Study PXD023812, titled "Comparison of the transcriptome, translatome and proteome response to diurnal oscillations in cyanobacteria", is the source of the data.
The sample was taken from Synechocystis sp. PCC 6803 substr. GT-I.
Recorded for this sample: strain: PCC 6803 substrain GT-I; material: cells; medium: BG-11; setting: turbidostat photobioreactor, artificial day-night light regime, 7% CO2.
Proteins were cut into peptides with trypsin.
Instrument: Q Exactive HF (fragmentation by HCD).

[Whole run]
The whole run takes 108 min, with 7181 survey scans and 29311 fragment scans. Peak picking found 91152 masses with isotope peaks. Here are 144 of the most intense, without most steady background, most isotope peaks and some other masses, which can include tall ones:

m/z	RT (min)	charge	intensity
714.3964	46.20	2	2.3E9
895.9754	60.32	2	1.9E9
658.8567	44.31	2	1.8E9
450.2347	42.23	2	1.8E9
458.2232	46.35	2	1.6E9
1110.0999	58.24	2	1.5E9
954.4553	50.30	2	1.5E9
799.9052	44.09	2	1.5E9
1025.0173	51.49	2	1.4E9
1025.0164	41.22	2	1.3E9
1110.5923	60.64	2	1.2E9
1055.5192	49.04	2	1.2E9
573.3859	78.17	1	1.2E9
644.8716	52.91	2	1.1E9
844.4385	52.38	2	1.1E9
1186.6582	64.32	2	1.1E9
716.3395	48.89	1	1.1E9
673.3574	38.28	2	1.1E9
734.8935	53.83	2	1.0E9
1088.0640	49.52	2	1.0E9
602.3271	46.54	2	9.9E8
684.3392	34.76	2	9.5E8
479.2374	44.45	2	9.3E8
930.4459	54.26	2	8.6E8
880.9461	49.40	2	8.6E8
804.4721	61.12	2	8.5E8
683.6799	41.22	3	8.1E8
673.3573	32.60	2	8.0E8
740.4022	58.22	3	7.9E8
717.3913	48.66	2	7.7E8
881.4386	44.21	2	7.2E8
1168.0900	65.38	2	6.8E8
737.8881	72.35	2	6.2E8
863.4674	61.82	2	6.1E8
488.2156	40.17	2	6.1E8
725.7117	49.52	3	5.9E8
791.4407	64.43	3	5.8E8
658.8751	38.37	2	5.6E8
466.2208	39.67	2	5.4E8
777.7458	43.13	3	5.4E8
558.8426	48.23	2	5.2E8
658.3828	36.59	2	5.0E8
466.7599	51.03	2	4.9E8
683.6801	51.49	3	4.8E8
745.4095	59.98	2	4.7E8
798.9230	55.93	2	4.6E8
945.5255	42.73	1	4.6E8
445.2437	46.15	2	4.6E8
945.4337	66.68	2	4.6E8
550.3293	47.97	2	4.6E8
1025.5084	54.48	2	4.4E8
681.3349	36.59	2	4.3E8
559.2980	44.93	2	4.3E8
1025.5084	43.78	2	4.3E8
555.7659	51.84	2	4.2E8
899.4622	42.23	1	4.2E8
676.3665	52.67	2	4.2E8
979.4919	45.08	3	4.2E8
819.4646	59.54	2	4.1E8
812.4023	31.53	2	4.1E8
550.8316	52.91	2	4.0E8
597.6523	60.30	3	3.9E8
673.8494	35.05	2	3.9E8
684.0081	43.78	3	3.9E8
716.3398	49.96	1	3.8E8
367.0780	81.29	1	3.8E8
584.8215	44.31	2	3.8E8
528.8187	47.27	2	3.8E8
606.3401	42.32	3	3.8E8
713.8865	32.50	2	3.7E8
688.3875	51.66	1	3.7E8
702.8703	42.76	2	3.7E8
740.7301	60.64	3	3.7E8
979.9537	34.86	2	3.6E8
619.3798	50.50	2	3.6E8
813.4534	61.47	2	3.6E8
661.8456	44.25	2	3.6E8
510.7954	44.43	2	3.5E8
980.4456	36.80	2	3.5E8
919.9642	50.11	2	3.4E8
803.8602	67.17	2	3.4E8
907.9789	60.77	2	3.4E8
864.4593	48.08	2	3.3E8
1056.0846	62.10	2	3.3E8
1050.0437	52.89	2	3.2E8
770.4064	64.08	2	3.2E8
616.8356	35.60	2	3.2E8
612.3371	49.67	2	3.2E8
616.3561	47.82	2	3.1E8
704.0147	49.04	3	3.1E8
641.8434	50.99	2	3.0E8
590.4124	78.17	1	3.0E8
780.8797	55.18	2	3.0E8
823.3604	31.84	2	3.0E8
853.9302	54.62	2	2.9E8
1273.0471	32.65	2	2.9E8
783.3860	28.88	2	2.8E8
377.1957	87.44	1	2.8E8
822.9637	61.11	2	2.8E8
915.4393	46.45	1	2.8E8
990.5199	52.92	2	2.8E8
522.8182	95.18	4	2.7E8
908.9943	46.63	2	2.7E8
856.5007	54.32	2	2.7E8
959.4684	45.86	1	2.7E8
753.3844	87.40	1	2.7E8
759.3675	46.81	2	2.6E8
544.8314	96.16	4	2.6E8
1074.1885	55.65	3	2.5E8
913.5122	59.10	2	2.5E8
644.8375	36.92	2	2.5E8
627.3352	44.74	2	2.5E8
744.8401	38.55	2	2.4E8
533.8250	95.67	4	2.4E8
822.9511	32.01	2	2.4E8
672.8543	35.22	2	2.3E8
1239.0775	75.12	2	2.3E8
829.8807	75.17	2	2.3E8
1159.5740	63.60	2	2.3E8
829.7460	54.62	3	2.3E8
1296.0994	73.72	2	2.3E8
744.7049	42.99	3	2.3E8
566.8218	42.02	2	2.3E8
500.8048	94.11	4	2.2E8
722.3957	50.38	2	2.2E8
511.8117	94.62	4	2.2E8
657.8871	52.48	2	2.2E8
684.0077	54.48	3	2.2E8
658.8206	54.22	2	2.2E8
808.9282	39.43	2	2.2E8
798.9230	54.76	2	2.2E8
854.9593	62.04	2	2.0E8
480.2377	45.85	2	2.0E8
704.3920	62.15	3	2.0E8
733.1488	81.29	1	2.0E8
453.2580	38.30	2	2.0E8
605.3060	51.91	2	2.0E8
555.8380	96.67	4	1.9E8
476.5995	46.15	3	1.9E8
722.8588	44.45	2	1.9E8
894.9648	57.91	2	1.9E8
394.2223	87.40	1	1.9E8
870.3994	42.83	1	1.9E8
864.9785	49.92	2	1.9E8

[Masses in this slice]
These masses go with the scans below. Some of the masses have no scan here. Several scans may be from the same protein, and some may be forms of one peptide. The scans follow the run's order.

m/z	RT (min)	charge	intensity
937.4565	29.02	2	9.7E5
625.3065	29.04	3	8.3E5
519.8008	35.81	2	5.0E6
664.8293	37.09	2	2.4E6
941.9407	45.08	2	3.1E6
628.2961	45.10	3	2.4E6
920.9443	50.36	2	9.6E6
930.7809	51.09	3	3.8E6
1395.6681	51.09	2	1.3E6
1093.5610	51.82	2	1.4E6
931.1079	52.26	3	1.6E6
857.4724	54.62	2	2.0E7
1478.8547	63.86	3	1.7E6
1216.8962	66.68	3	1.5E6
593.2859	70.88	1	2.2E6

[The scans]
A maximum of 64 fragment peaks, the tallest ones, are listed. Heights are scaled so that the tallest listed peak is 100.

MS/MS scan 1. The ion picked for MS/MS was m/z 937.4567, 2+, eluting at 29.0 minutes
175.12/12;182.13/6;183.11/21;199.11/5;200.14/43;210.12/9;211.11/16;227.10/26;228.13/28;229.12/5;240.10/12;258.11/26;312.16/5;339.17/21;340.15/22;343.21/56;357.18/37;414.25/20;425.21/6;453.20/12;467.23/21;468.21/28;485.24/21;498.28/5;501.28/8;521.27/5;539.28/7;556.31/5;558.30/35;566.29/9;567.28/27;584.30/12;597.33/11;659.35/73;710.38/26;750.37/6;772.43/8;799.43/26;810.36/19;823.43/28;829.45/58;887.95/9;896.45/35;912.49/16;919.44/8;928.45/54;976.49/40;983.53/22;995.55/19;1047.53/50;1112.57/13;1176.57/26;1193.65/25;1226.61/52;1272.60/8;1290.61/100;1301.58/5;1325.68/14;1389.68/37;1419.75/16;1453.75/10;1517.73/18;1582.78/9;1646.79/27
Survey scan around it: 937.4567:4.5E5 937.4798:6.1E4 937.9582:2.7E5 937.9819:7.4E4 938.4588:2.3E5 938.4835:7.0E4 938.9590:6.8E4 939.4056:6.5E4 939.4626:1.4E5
Fragment annotation: 175.12 -> y1; 343.21 -> y3; 414.25 -> y4; 501.28 -> y5; 558.30 -> y6; 659.35 -> y7; 772.43 -> y8; 829.45 -> y9; 976.49 -> y10; 1047.53 -> y11; 1176.57 -> y12; 1290.61 -> y13; 1389.68 -> y14; 1517.73 -> y15; 1646.79 -> y16; 228.13 -> b2; 357.18 -> b3; 485.24 -> b4; 584.30 -> b5; 912.49 -> y10-CH4SO; 983.53 -> y11-CH4SO; 1112.57 -> y12-CH4SO; 1226.61 -> y13-CH4SO; 1272.60 -> y13-H2O; 1325.68 -> y14-CH4SO; 750.37 -> y15-H2O^2; 1582.78 -> y16-CH4SO; 210.12 -> b2-H2O; 211.11 -> b2-NH3; 339.17 -> b3-H2O; 340.15 -> b3-NH3; 467.23 -> b4-H2O; 468.21 -> b4-NH3; 566.29 -> b5-H2O; 567.28 -> b5-NH3; 810.36 -> b7-NH3; 200.14 -> a2; 556.31 -> a5; 928.45 -> prec-H2O^2; 229.12 -> int(VE); 240.10 -> int(EQ-H2O); 258.11 -> int(EQ)
Assignment: QVEQVNEAM(+15.99)GITGSAPAR (confidence 99%)
From: DNA-directed RNA polymerase subunit beta' (rpoC2, P73334)

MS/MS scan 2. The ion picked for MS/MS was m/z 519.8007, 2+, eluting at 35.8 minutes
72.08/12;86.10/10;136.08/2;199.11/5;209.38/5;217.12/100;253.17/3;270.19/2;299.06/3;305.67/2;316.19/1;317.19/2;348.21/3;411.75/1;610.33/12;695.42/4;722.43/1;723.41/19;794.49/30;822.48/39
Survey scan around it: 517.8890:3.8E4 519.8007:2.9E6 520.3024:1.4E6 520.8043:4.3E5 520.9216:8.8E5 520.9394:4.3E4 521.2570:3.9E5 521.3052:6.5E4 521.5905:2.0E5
Fragment annotation: 217.12 -> y2; 316.19 -> y3; 270.19 -> b2; 610.33 -> b5; 305.67 -> b5^2; 723.41 -> b6; 822.48 -> b7; 411.75 -> b7^2; 199.11 -> y2-H2O; 253.17 -> b2-NH3; 695.42 -> a6; 794.49 -> a7; 72.08 -> immonium V; 86.10 -> immonium L/I
Assignment: LRPNELVPT (confidence 99%)
From: Ycf34 gene product (ycf34, P74777)

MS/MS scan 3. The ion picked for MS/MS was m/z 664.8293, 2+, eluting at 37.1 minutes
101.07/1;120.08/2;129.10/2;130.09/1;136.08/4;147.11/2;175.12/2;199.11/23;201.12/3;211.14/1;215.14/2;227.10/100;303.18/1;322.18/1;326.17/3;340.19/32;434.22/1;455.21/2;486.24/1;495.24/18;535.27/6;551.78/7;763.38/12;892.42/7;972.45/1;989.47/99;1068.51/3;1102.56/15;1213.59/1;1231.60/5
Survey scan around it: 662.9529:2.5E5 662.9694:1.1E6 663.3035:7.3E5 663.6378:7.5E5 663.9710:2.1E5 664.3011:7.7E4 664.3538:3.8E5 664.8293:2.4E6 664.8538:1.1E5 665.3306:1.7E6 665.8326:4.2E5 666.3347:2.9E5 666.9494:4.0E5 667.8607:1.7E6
Fragment annotation: 175.12 -> y1; 434.22 -> y3; 535.27 -> y4; 763.38 -> y6; 892.42 -> y7; 989.47 -> y8; 495.24 -> y8^2; 1102.56 -> y9; 551.78 -> y9^2; 1231.60 -> y10; 227.10 -> b2; 340.19 -> b3; 972.45 -> y8-NH3; 486.24 -> y8-H2O^2; 1213.59 -> y10-H2O; 322.18 -> b3-H2O; 199.11 -> a2; 201.12 -> int(TV); 211.14 -> int(LP); 326.17 -> int(PEV); 455.21 -> int(PEVE)
Assignment: PELPEVETVC(+57.02)R (confidence 99%)
From: Formamidopyrimidine-DNA glycosylase (mutM, P74290)

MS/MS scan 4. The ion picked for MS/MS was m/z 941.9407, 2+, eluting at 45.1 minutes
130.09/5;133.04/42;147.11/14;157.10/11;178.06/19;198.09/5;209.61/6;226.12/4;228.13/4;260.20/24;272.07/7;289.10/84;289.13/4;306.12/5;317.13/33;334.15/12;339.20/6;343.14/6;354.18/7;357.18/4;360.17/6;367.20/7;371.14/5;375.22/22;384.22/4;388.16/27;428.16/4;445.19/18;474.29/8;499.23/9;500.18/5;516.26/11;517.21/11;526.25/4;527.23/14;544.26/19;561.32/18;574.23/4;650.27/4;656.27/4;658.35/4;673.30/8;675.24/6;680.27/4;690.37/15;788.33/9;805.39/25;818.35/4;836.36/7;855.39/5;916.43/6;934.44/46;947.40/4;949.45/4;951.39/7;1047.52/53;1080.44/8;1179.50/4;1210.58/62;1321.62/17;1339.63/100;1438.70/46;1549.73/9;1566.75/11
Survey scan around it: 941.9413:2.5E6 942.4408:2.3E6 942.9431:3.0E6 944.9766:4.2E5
Fragment annotation: 147.11 -> y1; 260.20 -> y2; 375.22 -> y3; 474.29 -> y4; 561.32 -> y5; 690.37 -> y6; 805.39 -> y7; 934.44 -> y8; 1047.52 -> y9; 1210.58 -> y10; 1339.63 -> y11; 1438.70 -> y12; 1566.75 -> y13; 157.10 -> b2; 317.13 -> b3; 445.19 -> b4; 544.26 -> b5; 673.30 -> b6; 836.36 -> b7; 949.45 -> b8; 130.09 -> y1-NH3; 916.43 -> y8-H2O; 1321.62 -> y11-H2O; 1549.73 -> y13-NH3; 855.39 -> y14-NH3^2; 428.16 -> b4-NH3; 526.25 -> b5-H2O; 527.23 -> b5-NH3; 656.27 -> b6-NH3; 818.35 -> b7-H2O; 289.13 -> a3; 516.26 -> a5; 228.13 -> int(QV); 289.10 -> int(C(+57.02)Q); 357.18 -> int(QVE); 388.16 -> int(VC(+57.02)Q); 517.21 -> int(C(+57.02)QVE); 133.04 -> immonium C(cam)
Assignment: GVC(+57.02)QVEYLEDESVDIK (confidence 99%)
From: DNA-directed RNA polymerase subunit beta' (rpoC2, P73334)

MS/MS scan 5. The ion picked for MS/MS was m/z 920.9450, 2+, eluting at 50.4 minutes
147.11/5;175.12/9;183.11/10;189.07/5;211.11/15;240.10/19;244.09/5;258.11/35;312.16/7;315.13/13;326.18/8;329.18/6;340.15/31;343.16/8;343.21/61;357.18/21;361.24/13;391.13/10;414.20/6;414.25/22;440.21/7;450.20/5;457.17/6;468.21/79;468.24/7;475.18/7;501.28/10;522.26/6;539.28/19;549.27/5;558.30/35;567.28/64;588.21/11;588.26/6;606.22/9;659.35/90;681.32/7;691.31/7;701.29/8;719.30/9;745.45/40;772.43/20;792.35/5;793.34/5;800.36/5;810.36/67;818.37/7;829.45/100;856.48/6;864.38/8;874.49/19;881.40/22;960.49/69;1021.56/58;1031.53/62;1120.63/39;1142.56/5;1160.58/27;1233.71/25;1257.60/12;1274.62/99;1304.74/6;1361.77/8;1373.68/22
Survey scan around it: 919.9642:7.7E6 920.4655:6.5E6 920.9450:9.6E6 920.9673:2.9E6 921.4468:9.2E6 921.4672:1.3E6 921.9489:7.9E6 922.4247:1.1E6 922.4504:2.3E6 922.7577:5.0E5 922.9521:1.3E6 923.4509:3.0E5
Against scan 1, the neutral mass is about 33.02 Da lighter. Shared peaks include that scan's y1, y3, y4, y5, y6, y7, y8 and y9.
Fragment annotation: 175.12 -> y1; 343.21 -> y3; 414.25 -> y4; 501.28 -> y5; 558.30 -> y6; 659.35 -> y7; 772.43 -> y8; 829.45 -> y9; 960.49 -> y10; 1031.53 -> y11; 1160.58 -> y12; 1274.62 -> y13; 1373.68 -> y14; 211.11 -> b2; 340.15 -> b3; 468.21 -> b4; 567.28 -> b5; 681.32 -> b6; 810.36 -> b7; 881.40 -> b8; 326.18 -> y3-NH3; 1142.56 -> y12-H2O; 1257.60 -> y13-NH3; 450.20 -> b4-H2O; 549.27 -> b5-H2O; 792.35 -> b7-H2O; 793.34 -> b7-NH3; 864.38 -> b8-NH3; 183.11 -> a2; 312.16 -> a3; 440.21 -> a4; 539.28 -> a5; 240.10 -> int(EQ-H2O); 244.09 -> int(NE); 258.11 -> int(EQ); 315.13 -> int(NEA); 329.18 -> int(GITG); 343.16 -> int(VNE); 357.18 -> int(VEQ); 414.20 -> int(VNEA)
Assignment: (-17.03)-QVEQVNEAMGITGSAPAR (confidence 99%)
From: DNA-directed RNA polymerase subunit beta' (rpoC2, P73334)
Likely co-fragmented peptide: MGSDSGALVFEPSTVTIK (2+, m/z 919.96): 147.11 -> y1; 189.07 -> b2; 361.24 -> y3; 391.13 -> b4; 606.22 -> b7; 719.30 -> b8; 745.45 -> y7; 818.37 -> b9; 874.49 -> y8; 1021.56 -> y9; 1120.63 -> y10; 1233.71 -> y11; 1304.74 -> y12; 1361.77 -> y13

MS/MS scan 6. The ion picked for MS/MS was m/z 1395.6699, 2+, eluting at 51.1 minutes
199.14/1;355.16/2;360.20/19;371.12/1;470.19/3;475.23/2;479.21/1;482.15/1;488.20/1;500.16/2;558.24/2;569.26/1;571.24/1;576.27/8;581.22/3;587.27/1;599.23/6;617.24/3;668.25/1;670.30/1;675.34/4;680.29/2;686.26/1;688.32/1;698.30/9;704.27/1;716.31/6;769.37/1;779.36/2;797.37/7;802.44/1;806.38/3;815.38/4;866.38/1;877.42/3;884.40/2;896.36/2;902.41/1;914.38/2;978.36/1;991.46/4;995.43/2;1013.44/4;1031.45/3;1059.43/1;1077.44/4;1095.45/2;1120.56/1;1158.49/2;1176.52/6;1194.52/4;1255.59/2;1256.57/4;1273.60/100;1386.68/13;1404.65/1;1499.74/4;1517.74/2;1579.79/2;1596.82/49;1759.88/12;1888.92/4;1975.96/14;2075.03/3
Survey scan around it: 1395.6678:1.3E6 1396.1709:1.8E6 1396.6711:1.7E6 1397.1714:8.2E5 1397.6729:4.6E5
Fragment annotation: 360.20 -> y3; 475.23 -> y4; 576.27 -> y5; 675.34 -> y6; 806.38 -> y7; 877.42 -> y8; 991.46 -> y9; 1273.60 -> y12; 1386.68 -> y13; 1596.82 -> y15; 1759.88 -> y16; 1888.92 -> y17; 1975.96 -> y18; 2075.03 -> y19; 199.14 -> b2; 558.24 -> b5; 716.31 -> b7; 815.38 -> b8; 902.41 -> b9; 1031.45 -> b10; 1194.52 -> b11; 1404.65 -> b13; 1517.74 -> b14; 1255.59 -> y12-H2O; 1256.57 -> y12-NH3; 1579.79 -> y15-NH3; 698.30 -> b7-H2O; 797.37 -> b8-H2O; 884.40 -> b9-H2O; 1013.44 -> b10-H2O; 688.32 -> a7; 479.21 -> int(VSEY)
Assignment: VVEDDGTVSEYPLLPGQNAMVTDGQR (confidence 99%)
From: DNA-directed RNA polymerase subunit beta' (rpoC2, P73334)

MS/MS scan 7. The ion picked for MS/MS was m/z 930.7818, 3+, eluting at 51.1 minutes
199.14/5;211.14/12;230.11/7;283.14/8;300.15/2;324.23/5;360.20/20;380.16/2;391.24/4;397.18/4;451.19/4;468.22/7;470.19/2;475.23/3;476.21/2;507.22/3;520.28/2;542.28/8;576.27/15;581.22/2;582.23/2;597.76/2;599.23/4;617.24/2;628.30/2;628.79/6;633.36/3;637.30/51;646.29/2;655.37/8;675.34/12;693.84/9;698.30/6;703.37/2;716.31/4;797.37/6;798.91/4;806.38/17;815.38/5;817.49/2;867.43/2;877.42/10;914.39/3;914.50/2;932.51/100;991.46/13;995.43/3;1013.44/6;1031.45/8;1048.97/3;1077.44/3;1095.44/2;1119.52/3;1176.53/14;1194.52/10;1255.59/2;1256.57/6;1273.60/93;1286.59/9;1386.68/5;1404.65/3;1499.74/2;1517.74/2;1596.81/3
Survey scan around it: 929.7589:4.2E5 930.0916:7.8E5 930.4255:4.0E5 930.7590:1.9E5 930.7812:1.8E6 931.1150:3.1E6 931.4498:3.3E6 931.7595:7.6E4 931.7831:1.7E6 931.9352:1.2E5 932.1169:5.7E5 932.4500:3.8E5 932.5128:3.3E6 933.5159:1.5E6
The same neutral mass as scan 6, in a different charge state and at about the same time. The peaks in common include that scan's y5, y6, y7, y8, y9, y12, y13 and y15.
Fragment annotation: 360.20 -> y3; 475.23 -> y4; 576.27 -> y5; 675.34 -> y6; 806.38 -> y7; 877.42 -> y8; 991.46 -> y9; 1119.52 -> y10; 1273.60 -> y12; 637.30 -> y12^2; 1386.68 -> y13; 693.84 -> y13^2; 1596.81 -> y15; 798.91 -> y15^2; 199.14 -> b2; 716.31 -> b7; 815.38 -> b8; 1031.45 -> b10; 1194.52 -> b11; 1404.65 -> b13; 1517.74 -> b14; 1255.59 -> y12-H2O; 1256.57 -> y12-NH3; 628.30 -> y12-H2O^2; 628.79 -> y12-NH3^2; 698.30 -> b7-H2O; 797.37 -> b8-H2O; 1013.44 -> b10-H2O; 211.14 -> int(PL); 283.14 -> int(PGQ); 324.23 -> int(PLL); 397.18 -> int(PGQN); 468.22 -> int(PGQNA)
Assignment: VVEDDGTVSEYPLLPGQNAMVTDGQR (confidence 99%)
From: DNA-directed RNA polymerase subunit beta' (rpoC2, P73334)

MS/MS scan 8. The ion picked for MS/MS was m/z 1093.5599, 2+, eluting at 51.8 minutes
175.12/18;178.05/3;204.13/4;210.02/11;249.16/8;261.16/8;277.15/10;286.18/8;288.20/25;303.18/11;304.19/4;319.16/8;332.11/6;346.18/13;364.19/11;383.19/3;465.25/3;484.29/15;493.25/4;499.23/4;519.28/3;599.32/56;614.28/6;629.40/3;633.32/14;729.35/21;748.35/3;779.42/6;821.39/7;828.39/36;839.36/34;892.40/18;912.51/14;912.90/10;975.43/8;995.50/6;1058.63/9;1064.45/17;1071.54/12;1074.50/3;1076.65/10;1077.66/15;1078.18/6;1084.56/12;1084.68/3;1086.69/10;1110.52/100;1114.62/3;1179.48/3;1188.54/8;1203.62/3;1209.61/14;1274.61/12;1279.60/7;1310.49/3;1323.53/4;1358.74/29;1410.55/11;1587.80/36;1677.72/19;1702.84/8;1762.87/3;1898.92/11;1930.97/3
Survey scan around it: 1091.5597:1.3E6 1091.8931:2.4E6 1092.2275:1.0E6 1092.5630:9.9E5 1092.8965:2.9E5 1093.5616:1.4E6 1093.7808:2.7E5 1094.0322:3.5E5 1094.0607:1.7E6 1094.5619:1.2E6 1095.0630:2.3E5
Fragment annotation: 175.12 -> y1; 288.20 -> y2; 629.40 -> y5; 912.51 -> y8; 1358.74 -> y12; 1587.80 -> y15; 1702.84 -> y16; 484.29 -> b4; 599.32 -> b5; 828.39 -> b8; 1274.61 -> b12; 1898.92 -> b18; 1084.56 -> prec-H2O^2; 346.18 -> int(TML)
Assignment: VRIDDGGDTTMLPGELVELR (confidence 90%)
From: DNA-directed RNA polymerase subunit beta' (rpoC2, P73334)

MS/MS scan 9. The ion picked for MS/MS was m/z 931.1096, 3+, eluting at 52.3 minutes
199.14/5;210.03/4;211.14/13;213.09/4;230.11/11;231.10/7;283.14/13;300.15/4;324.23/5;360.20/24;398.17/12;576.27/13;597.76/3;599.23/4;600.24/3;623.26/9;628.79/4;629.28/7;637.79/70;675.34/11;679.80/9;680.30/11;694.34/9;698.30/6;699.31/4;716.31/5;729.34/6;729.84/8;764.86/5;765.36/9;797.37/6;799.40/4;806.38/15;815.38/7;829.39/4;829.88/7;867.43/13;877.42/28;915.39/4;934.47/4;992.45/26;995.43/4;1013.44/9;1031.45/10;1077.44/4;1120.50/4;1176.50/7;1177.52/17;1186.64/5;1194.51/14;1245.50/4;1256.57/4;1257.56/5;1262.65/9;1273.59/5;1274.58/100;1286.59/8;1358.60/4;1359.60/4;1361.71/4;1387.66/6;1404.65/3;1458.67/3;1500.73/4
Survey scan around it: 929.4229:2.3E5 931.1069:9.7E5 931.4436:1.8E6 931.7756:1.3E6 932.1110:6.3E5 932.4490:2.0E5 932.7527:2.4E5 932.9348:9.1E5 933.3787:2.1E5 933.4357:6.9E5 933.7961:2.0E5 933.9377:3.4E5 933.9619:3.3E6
Against scan 6, this peptide measures about 0.98 Da heavier. Recurring here: that scan's b10, b11, b13, y3, y5, y6, y7 and y8. Shifted by that mass: that scan's y9 to 992.45, y12 to 1274.58, y13 to 1387.66.
Fragment annotation: 360.20 -> y3; 576.27 -> y5; 675.34 -> y6; 806.38 -> y7; 877.42 -> y8; 992.45 -> y9; 1120.50 -> y10; 1177.52 -> y11; 1274.58 -> y12; 637.79 -> y12^2; 1387.66 -> y13; 694.34 -> y13^2; 799.40 -> y15^2; 199.14 -> b2; 716.31 -> b7; 815.38 -> b8; 1031.45 -> b10; 1194.51 -> b11; 1404.65 -> b13; 1256.57 -> y12-H2O; 1257.56 -> y12-NH3; 628.79 -> y12-H2O^2; 629.28 -> y12-NH3^2; 698.30 -> b7-H2O; 797.37 -> b8-H2O; 1013.44 -> b10-H2O; 1176.50 -> b11-H2O; 211.14 -> int(PL); 283.14 -> int(PGQ); 324.23 -> int(PLL); 398.17 -> int(PGQN(+0.98)); 600.24 -> int(PGQN(+0.98)AM)
Assignment: VVEDDGTVSEYPLLPGQN(+0.98)AMVTDGQR (confidence 99%)
From: DNA-directed RNA polymerase subunit beta' (rpoC2, P73334)

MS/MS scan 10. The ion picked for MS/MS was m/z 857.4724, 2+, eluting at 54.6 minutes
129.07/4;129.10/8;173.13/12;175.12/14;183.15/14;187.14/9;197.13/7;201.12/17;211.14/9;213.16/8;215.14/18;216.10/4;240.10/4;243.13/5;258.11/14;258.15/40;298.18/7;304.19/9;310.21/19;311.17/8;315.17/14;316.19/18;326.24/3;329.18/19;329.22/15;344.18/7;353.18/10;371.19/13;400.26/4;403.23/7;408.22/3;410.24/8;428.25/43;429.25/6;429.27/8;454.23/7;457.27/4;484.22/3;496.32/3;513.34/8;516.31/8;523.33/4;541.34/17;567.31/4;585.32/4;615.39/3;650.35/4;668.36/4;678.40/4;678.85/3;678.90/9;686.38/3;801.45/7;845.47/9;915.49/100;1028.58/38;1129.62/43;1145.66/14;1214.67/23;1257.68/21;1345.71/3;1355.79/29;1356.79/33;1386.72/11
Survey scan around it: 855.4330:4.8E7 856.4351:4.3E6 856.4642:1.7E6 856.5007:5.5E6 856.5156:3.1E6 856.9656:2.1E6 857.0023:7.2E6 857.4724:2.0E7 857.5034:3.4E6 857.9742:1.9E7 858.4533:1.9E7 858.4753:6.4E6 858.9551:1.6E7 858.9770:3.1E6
Fragment annotation: 175.12 -> y1; 403.23 -> y3; 516.31 -> y4; 615.39 -> y5; 801.45 -> y7; 915.49 -> y9; 1028.58 -> y10; 1129.62 -> y11; 1257.68 -> y12; 1386.72 -> y13; 215.14 -> b2; 457.27 -> b4; 585.32 -> b5; 686.38 -> b6; 197.13 -> b2-H2O; 310.21 -> b3-H2O; 567.31 -> b5-H2O; 668.36 -> b6-H2O; 187.14 -> a2; 429.27 -> a4; 326.24 -> int(VLL); 329.18 -> int(TIGG); 344.18 -> int(TLE); 353.18 -> int(LEQ-H2O); 371.19 -> int(LEQ)
Assignment: LTLEQTIGGGEVLLDR (confidence 99%)
From: Formamidopyrimidine-DNA glycosylase (mutM, P74290)

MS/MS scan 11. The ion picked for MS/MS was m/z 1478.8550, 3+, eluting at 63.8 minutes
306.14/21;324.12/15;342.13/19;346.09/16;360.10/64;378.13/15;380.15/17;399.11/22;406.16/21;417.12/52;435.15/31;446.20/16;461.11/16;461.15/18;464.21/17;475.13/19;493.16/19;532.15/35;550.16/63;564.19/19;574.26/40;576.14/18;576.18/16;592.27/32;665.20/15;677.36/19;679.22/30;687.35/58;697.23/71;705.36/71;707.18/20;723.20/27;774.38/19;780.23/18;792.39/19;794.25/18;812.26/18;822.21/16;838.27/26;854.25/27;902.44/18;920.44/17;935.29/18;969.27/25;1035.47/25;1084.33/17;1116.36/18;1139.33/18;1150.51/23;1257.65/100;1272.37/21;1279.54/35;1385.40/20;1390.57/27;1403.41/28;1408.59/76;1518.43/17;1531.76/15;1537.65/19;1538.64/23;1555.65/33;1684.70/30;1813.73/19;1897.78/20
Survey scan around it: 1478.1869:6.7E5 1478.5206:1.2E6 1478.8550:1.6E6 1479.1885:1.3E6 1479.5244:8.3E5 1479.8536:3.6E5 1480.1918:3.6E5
Fragment annotation: 550.16 -> y5; 697.23 -> y6; 812.26 -> y7; 1272.37 -> y11; 1403.41 -> y12; 1518.43 -> y13; 306.14 -> b3; 464.21 -> b5; 592.27 -> b6; 705.36 -> b7; 792.39 -> b8; 920.44 -> b9; 1035.47 -> b10; 1150.51 -> b11; 1279.54 -> b12; 1408.59 -> b13; 1555.65 -> b14; 1684.70 -> b15; 1813.73 -> b16; 360.10 -> y3-H2O; 475.13 -> y4-H2O; 532.15 -> y5-H2O; 679.22 -> y6-H2O; 794.25 -> y7-H2O; 1139.33 -> y10-H2O; 1385.40 -> y12-H2O; 446.20 -> b5-H2O; 574.26 -> b6-H2O; 687.35 -> b7-H2O; 774.38 -> b8-H2O; 902.44 -> b9-H2O; 1390.57 -> b13-H2O; 1537.65 -> b14-H2O; 1538.64 -> b14-NH3; 677.36 -> a7; 346.09 -> int(DDD); 378.13 -> int(DDF); 380.15 -> int(TYD); 406.16 -> int(EEF); 417.12 -> int(GDDE); 435.15 -> int(DDFG); 461.11 -> int(DDDD); 461.15 -> int(DTDE); 493.16 -> int(DDFD)
Assignment: AYAGTQLSQDDEEFEETYDTDEDDFDMDDDDDFGDDED via the M+2 peak (confidence 99%)
From: DNA-directed RNA polymerase subunit beta' (rpoC2, P73334)

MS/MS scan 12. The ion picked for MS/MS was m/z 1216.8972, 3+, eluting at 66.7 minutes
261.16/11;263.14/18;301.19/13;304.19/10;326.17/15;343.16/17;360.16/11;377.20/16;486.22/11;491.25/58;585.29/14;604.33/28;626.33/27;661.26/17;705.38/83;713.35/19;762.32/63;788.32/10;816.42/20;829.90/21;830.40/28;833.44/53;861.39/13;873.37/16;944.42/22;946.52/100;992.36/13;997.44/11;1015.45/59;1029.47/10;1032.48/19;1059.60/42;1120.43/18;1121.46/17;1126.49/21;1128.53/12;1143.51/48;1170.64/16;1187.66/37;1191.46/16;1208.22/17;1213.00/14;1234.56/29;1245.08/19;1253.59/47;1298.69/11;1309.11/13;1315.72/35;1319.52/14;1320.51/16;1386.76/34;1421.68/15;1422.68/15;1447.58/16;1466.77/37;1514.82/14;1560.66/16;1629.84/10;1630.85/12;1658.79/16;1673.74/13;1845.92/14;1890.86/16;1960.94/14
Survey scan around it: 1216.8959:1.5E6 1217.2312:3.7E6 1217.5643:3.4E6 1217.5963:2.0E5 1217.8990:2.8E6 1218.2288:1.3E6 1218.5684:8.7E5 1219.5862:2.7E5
Fragment annotation: 377.20 -> y3; 491.25 -> y4; 604.33 -> y5; 705.38 -> y6; 833.44 -> y7; 946.52 -> y8; 1059.60 -> y9; 1187.66 -> y10; 1315.72 -> y11; 1386.76 -> y12; 1514.82 -> y13; 1629.84 -> y14; 1845.92 -> y16; 1960.94 -> y17; 1253.59 -> y21^2; 343.16 -> b3; 585.29 -> b5; 713.35 -> b6; 873.37 -> b7; 944.42 -> b8; 1015.45 -> b9; 1143.51 -> b10; 1170.64 -> y10-NH3; 1298.69 -> y11-NH3; 1245.08 -> y21-NH3^2; 1309.11 -> y22-NH3^2; 997.44 -> b9-H2O; 360.16 -> int(PDF); 486.22 -> int(QDLE); 661.26 -> int(PDFWD); 1630.85 -> y14 M+1
Assignment: VQDLEQC(+57.02)AAQPDFWDDTDQAQQILQTLNETK (confidence 99%)
From: Peptide chain release factor 2 (prfB, P74476)

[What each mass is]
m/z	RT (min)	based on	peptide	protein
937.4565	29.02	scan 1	QVEQVNEAM(+15.99)GITGSAPAR	rpoC2
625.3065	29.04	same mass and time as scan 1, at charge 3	QVEQVNEAM(+15.99)GITGSAPAR	rpoC2
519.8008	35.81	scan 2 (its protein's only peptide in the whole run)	LRPNELVPT	ycf34 (rests on one peptide)
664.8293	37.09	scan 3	PELPEVETVC(+57.02)R	mutM
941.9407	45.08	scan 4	GVC(+57.02)QVEYLEDESVDIK	rpoC2
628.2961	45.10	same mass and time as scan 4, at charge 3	GVC(+57.02)QVEYLEDESVDIK	rpoC2
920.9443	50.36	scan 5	(-17.03)-QVEQVNEAMGITGSAPAR	rpoC2
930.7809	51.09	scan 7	VVEDDGTVSEYPLLPGQNAMVTDGQR	rpoC2
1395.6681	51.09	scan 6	VVEDDGTVSEYPLLPGQNAMVTDGQR	rpoC2
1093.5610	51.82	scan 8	VRIDDGGDTTMLPGELVELR	rpoC2
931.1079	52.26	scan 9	VVEDDGTVSEYPLLPGQN(+0.98)AMVTDGQR	rpoC2
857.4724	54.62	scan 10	LTLEQTIGGGEVLLDR	mutM
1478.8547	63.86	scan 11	AYAGTQLSQDDEEFEETYDTDEDDFDMDDDDDFGDDED via the M+2 peak	rpoC2
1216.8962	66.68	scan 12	VQDLEQC(+57.02)AAQPDFWDDTDQAQQILQTLNETK	prfB
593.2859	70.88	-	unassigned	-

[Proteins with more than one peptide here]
- Scans 1, 4, 5, 6, 7, 8, 9 and 11: 5 peptides of DNA-directed RNA polymerase subunit beta' (rpoC2, P73334). These scans cover residues 1006-1047, 1124-1161 and 1280-1317 of its 1317 residues.
- Scans 3 and 10: 2 peptides of Formamidopyrimidine-DNA glycosylase (mutM, P74290). These scans cover residues 2-12 and 17-32 of its 287 residues.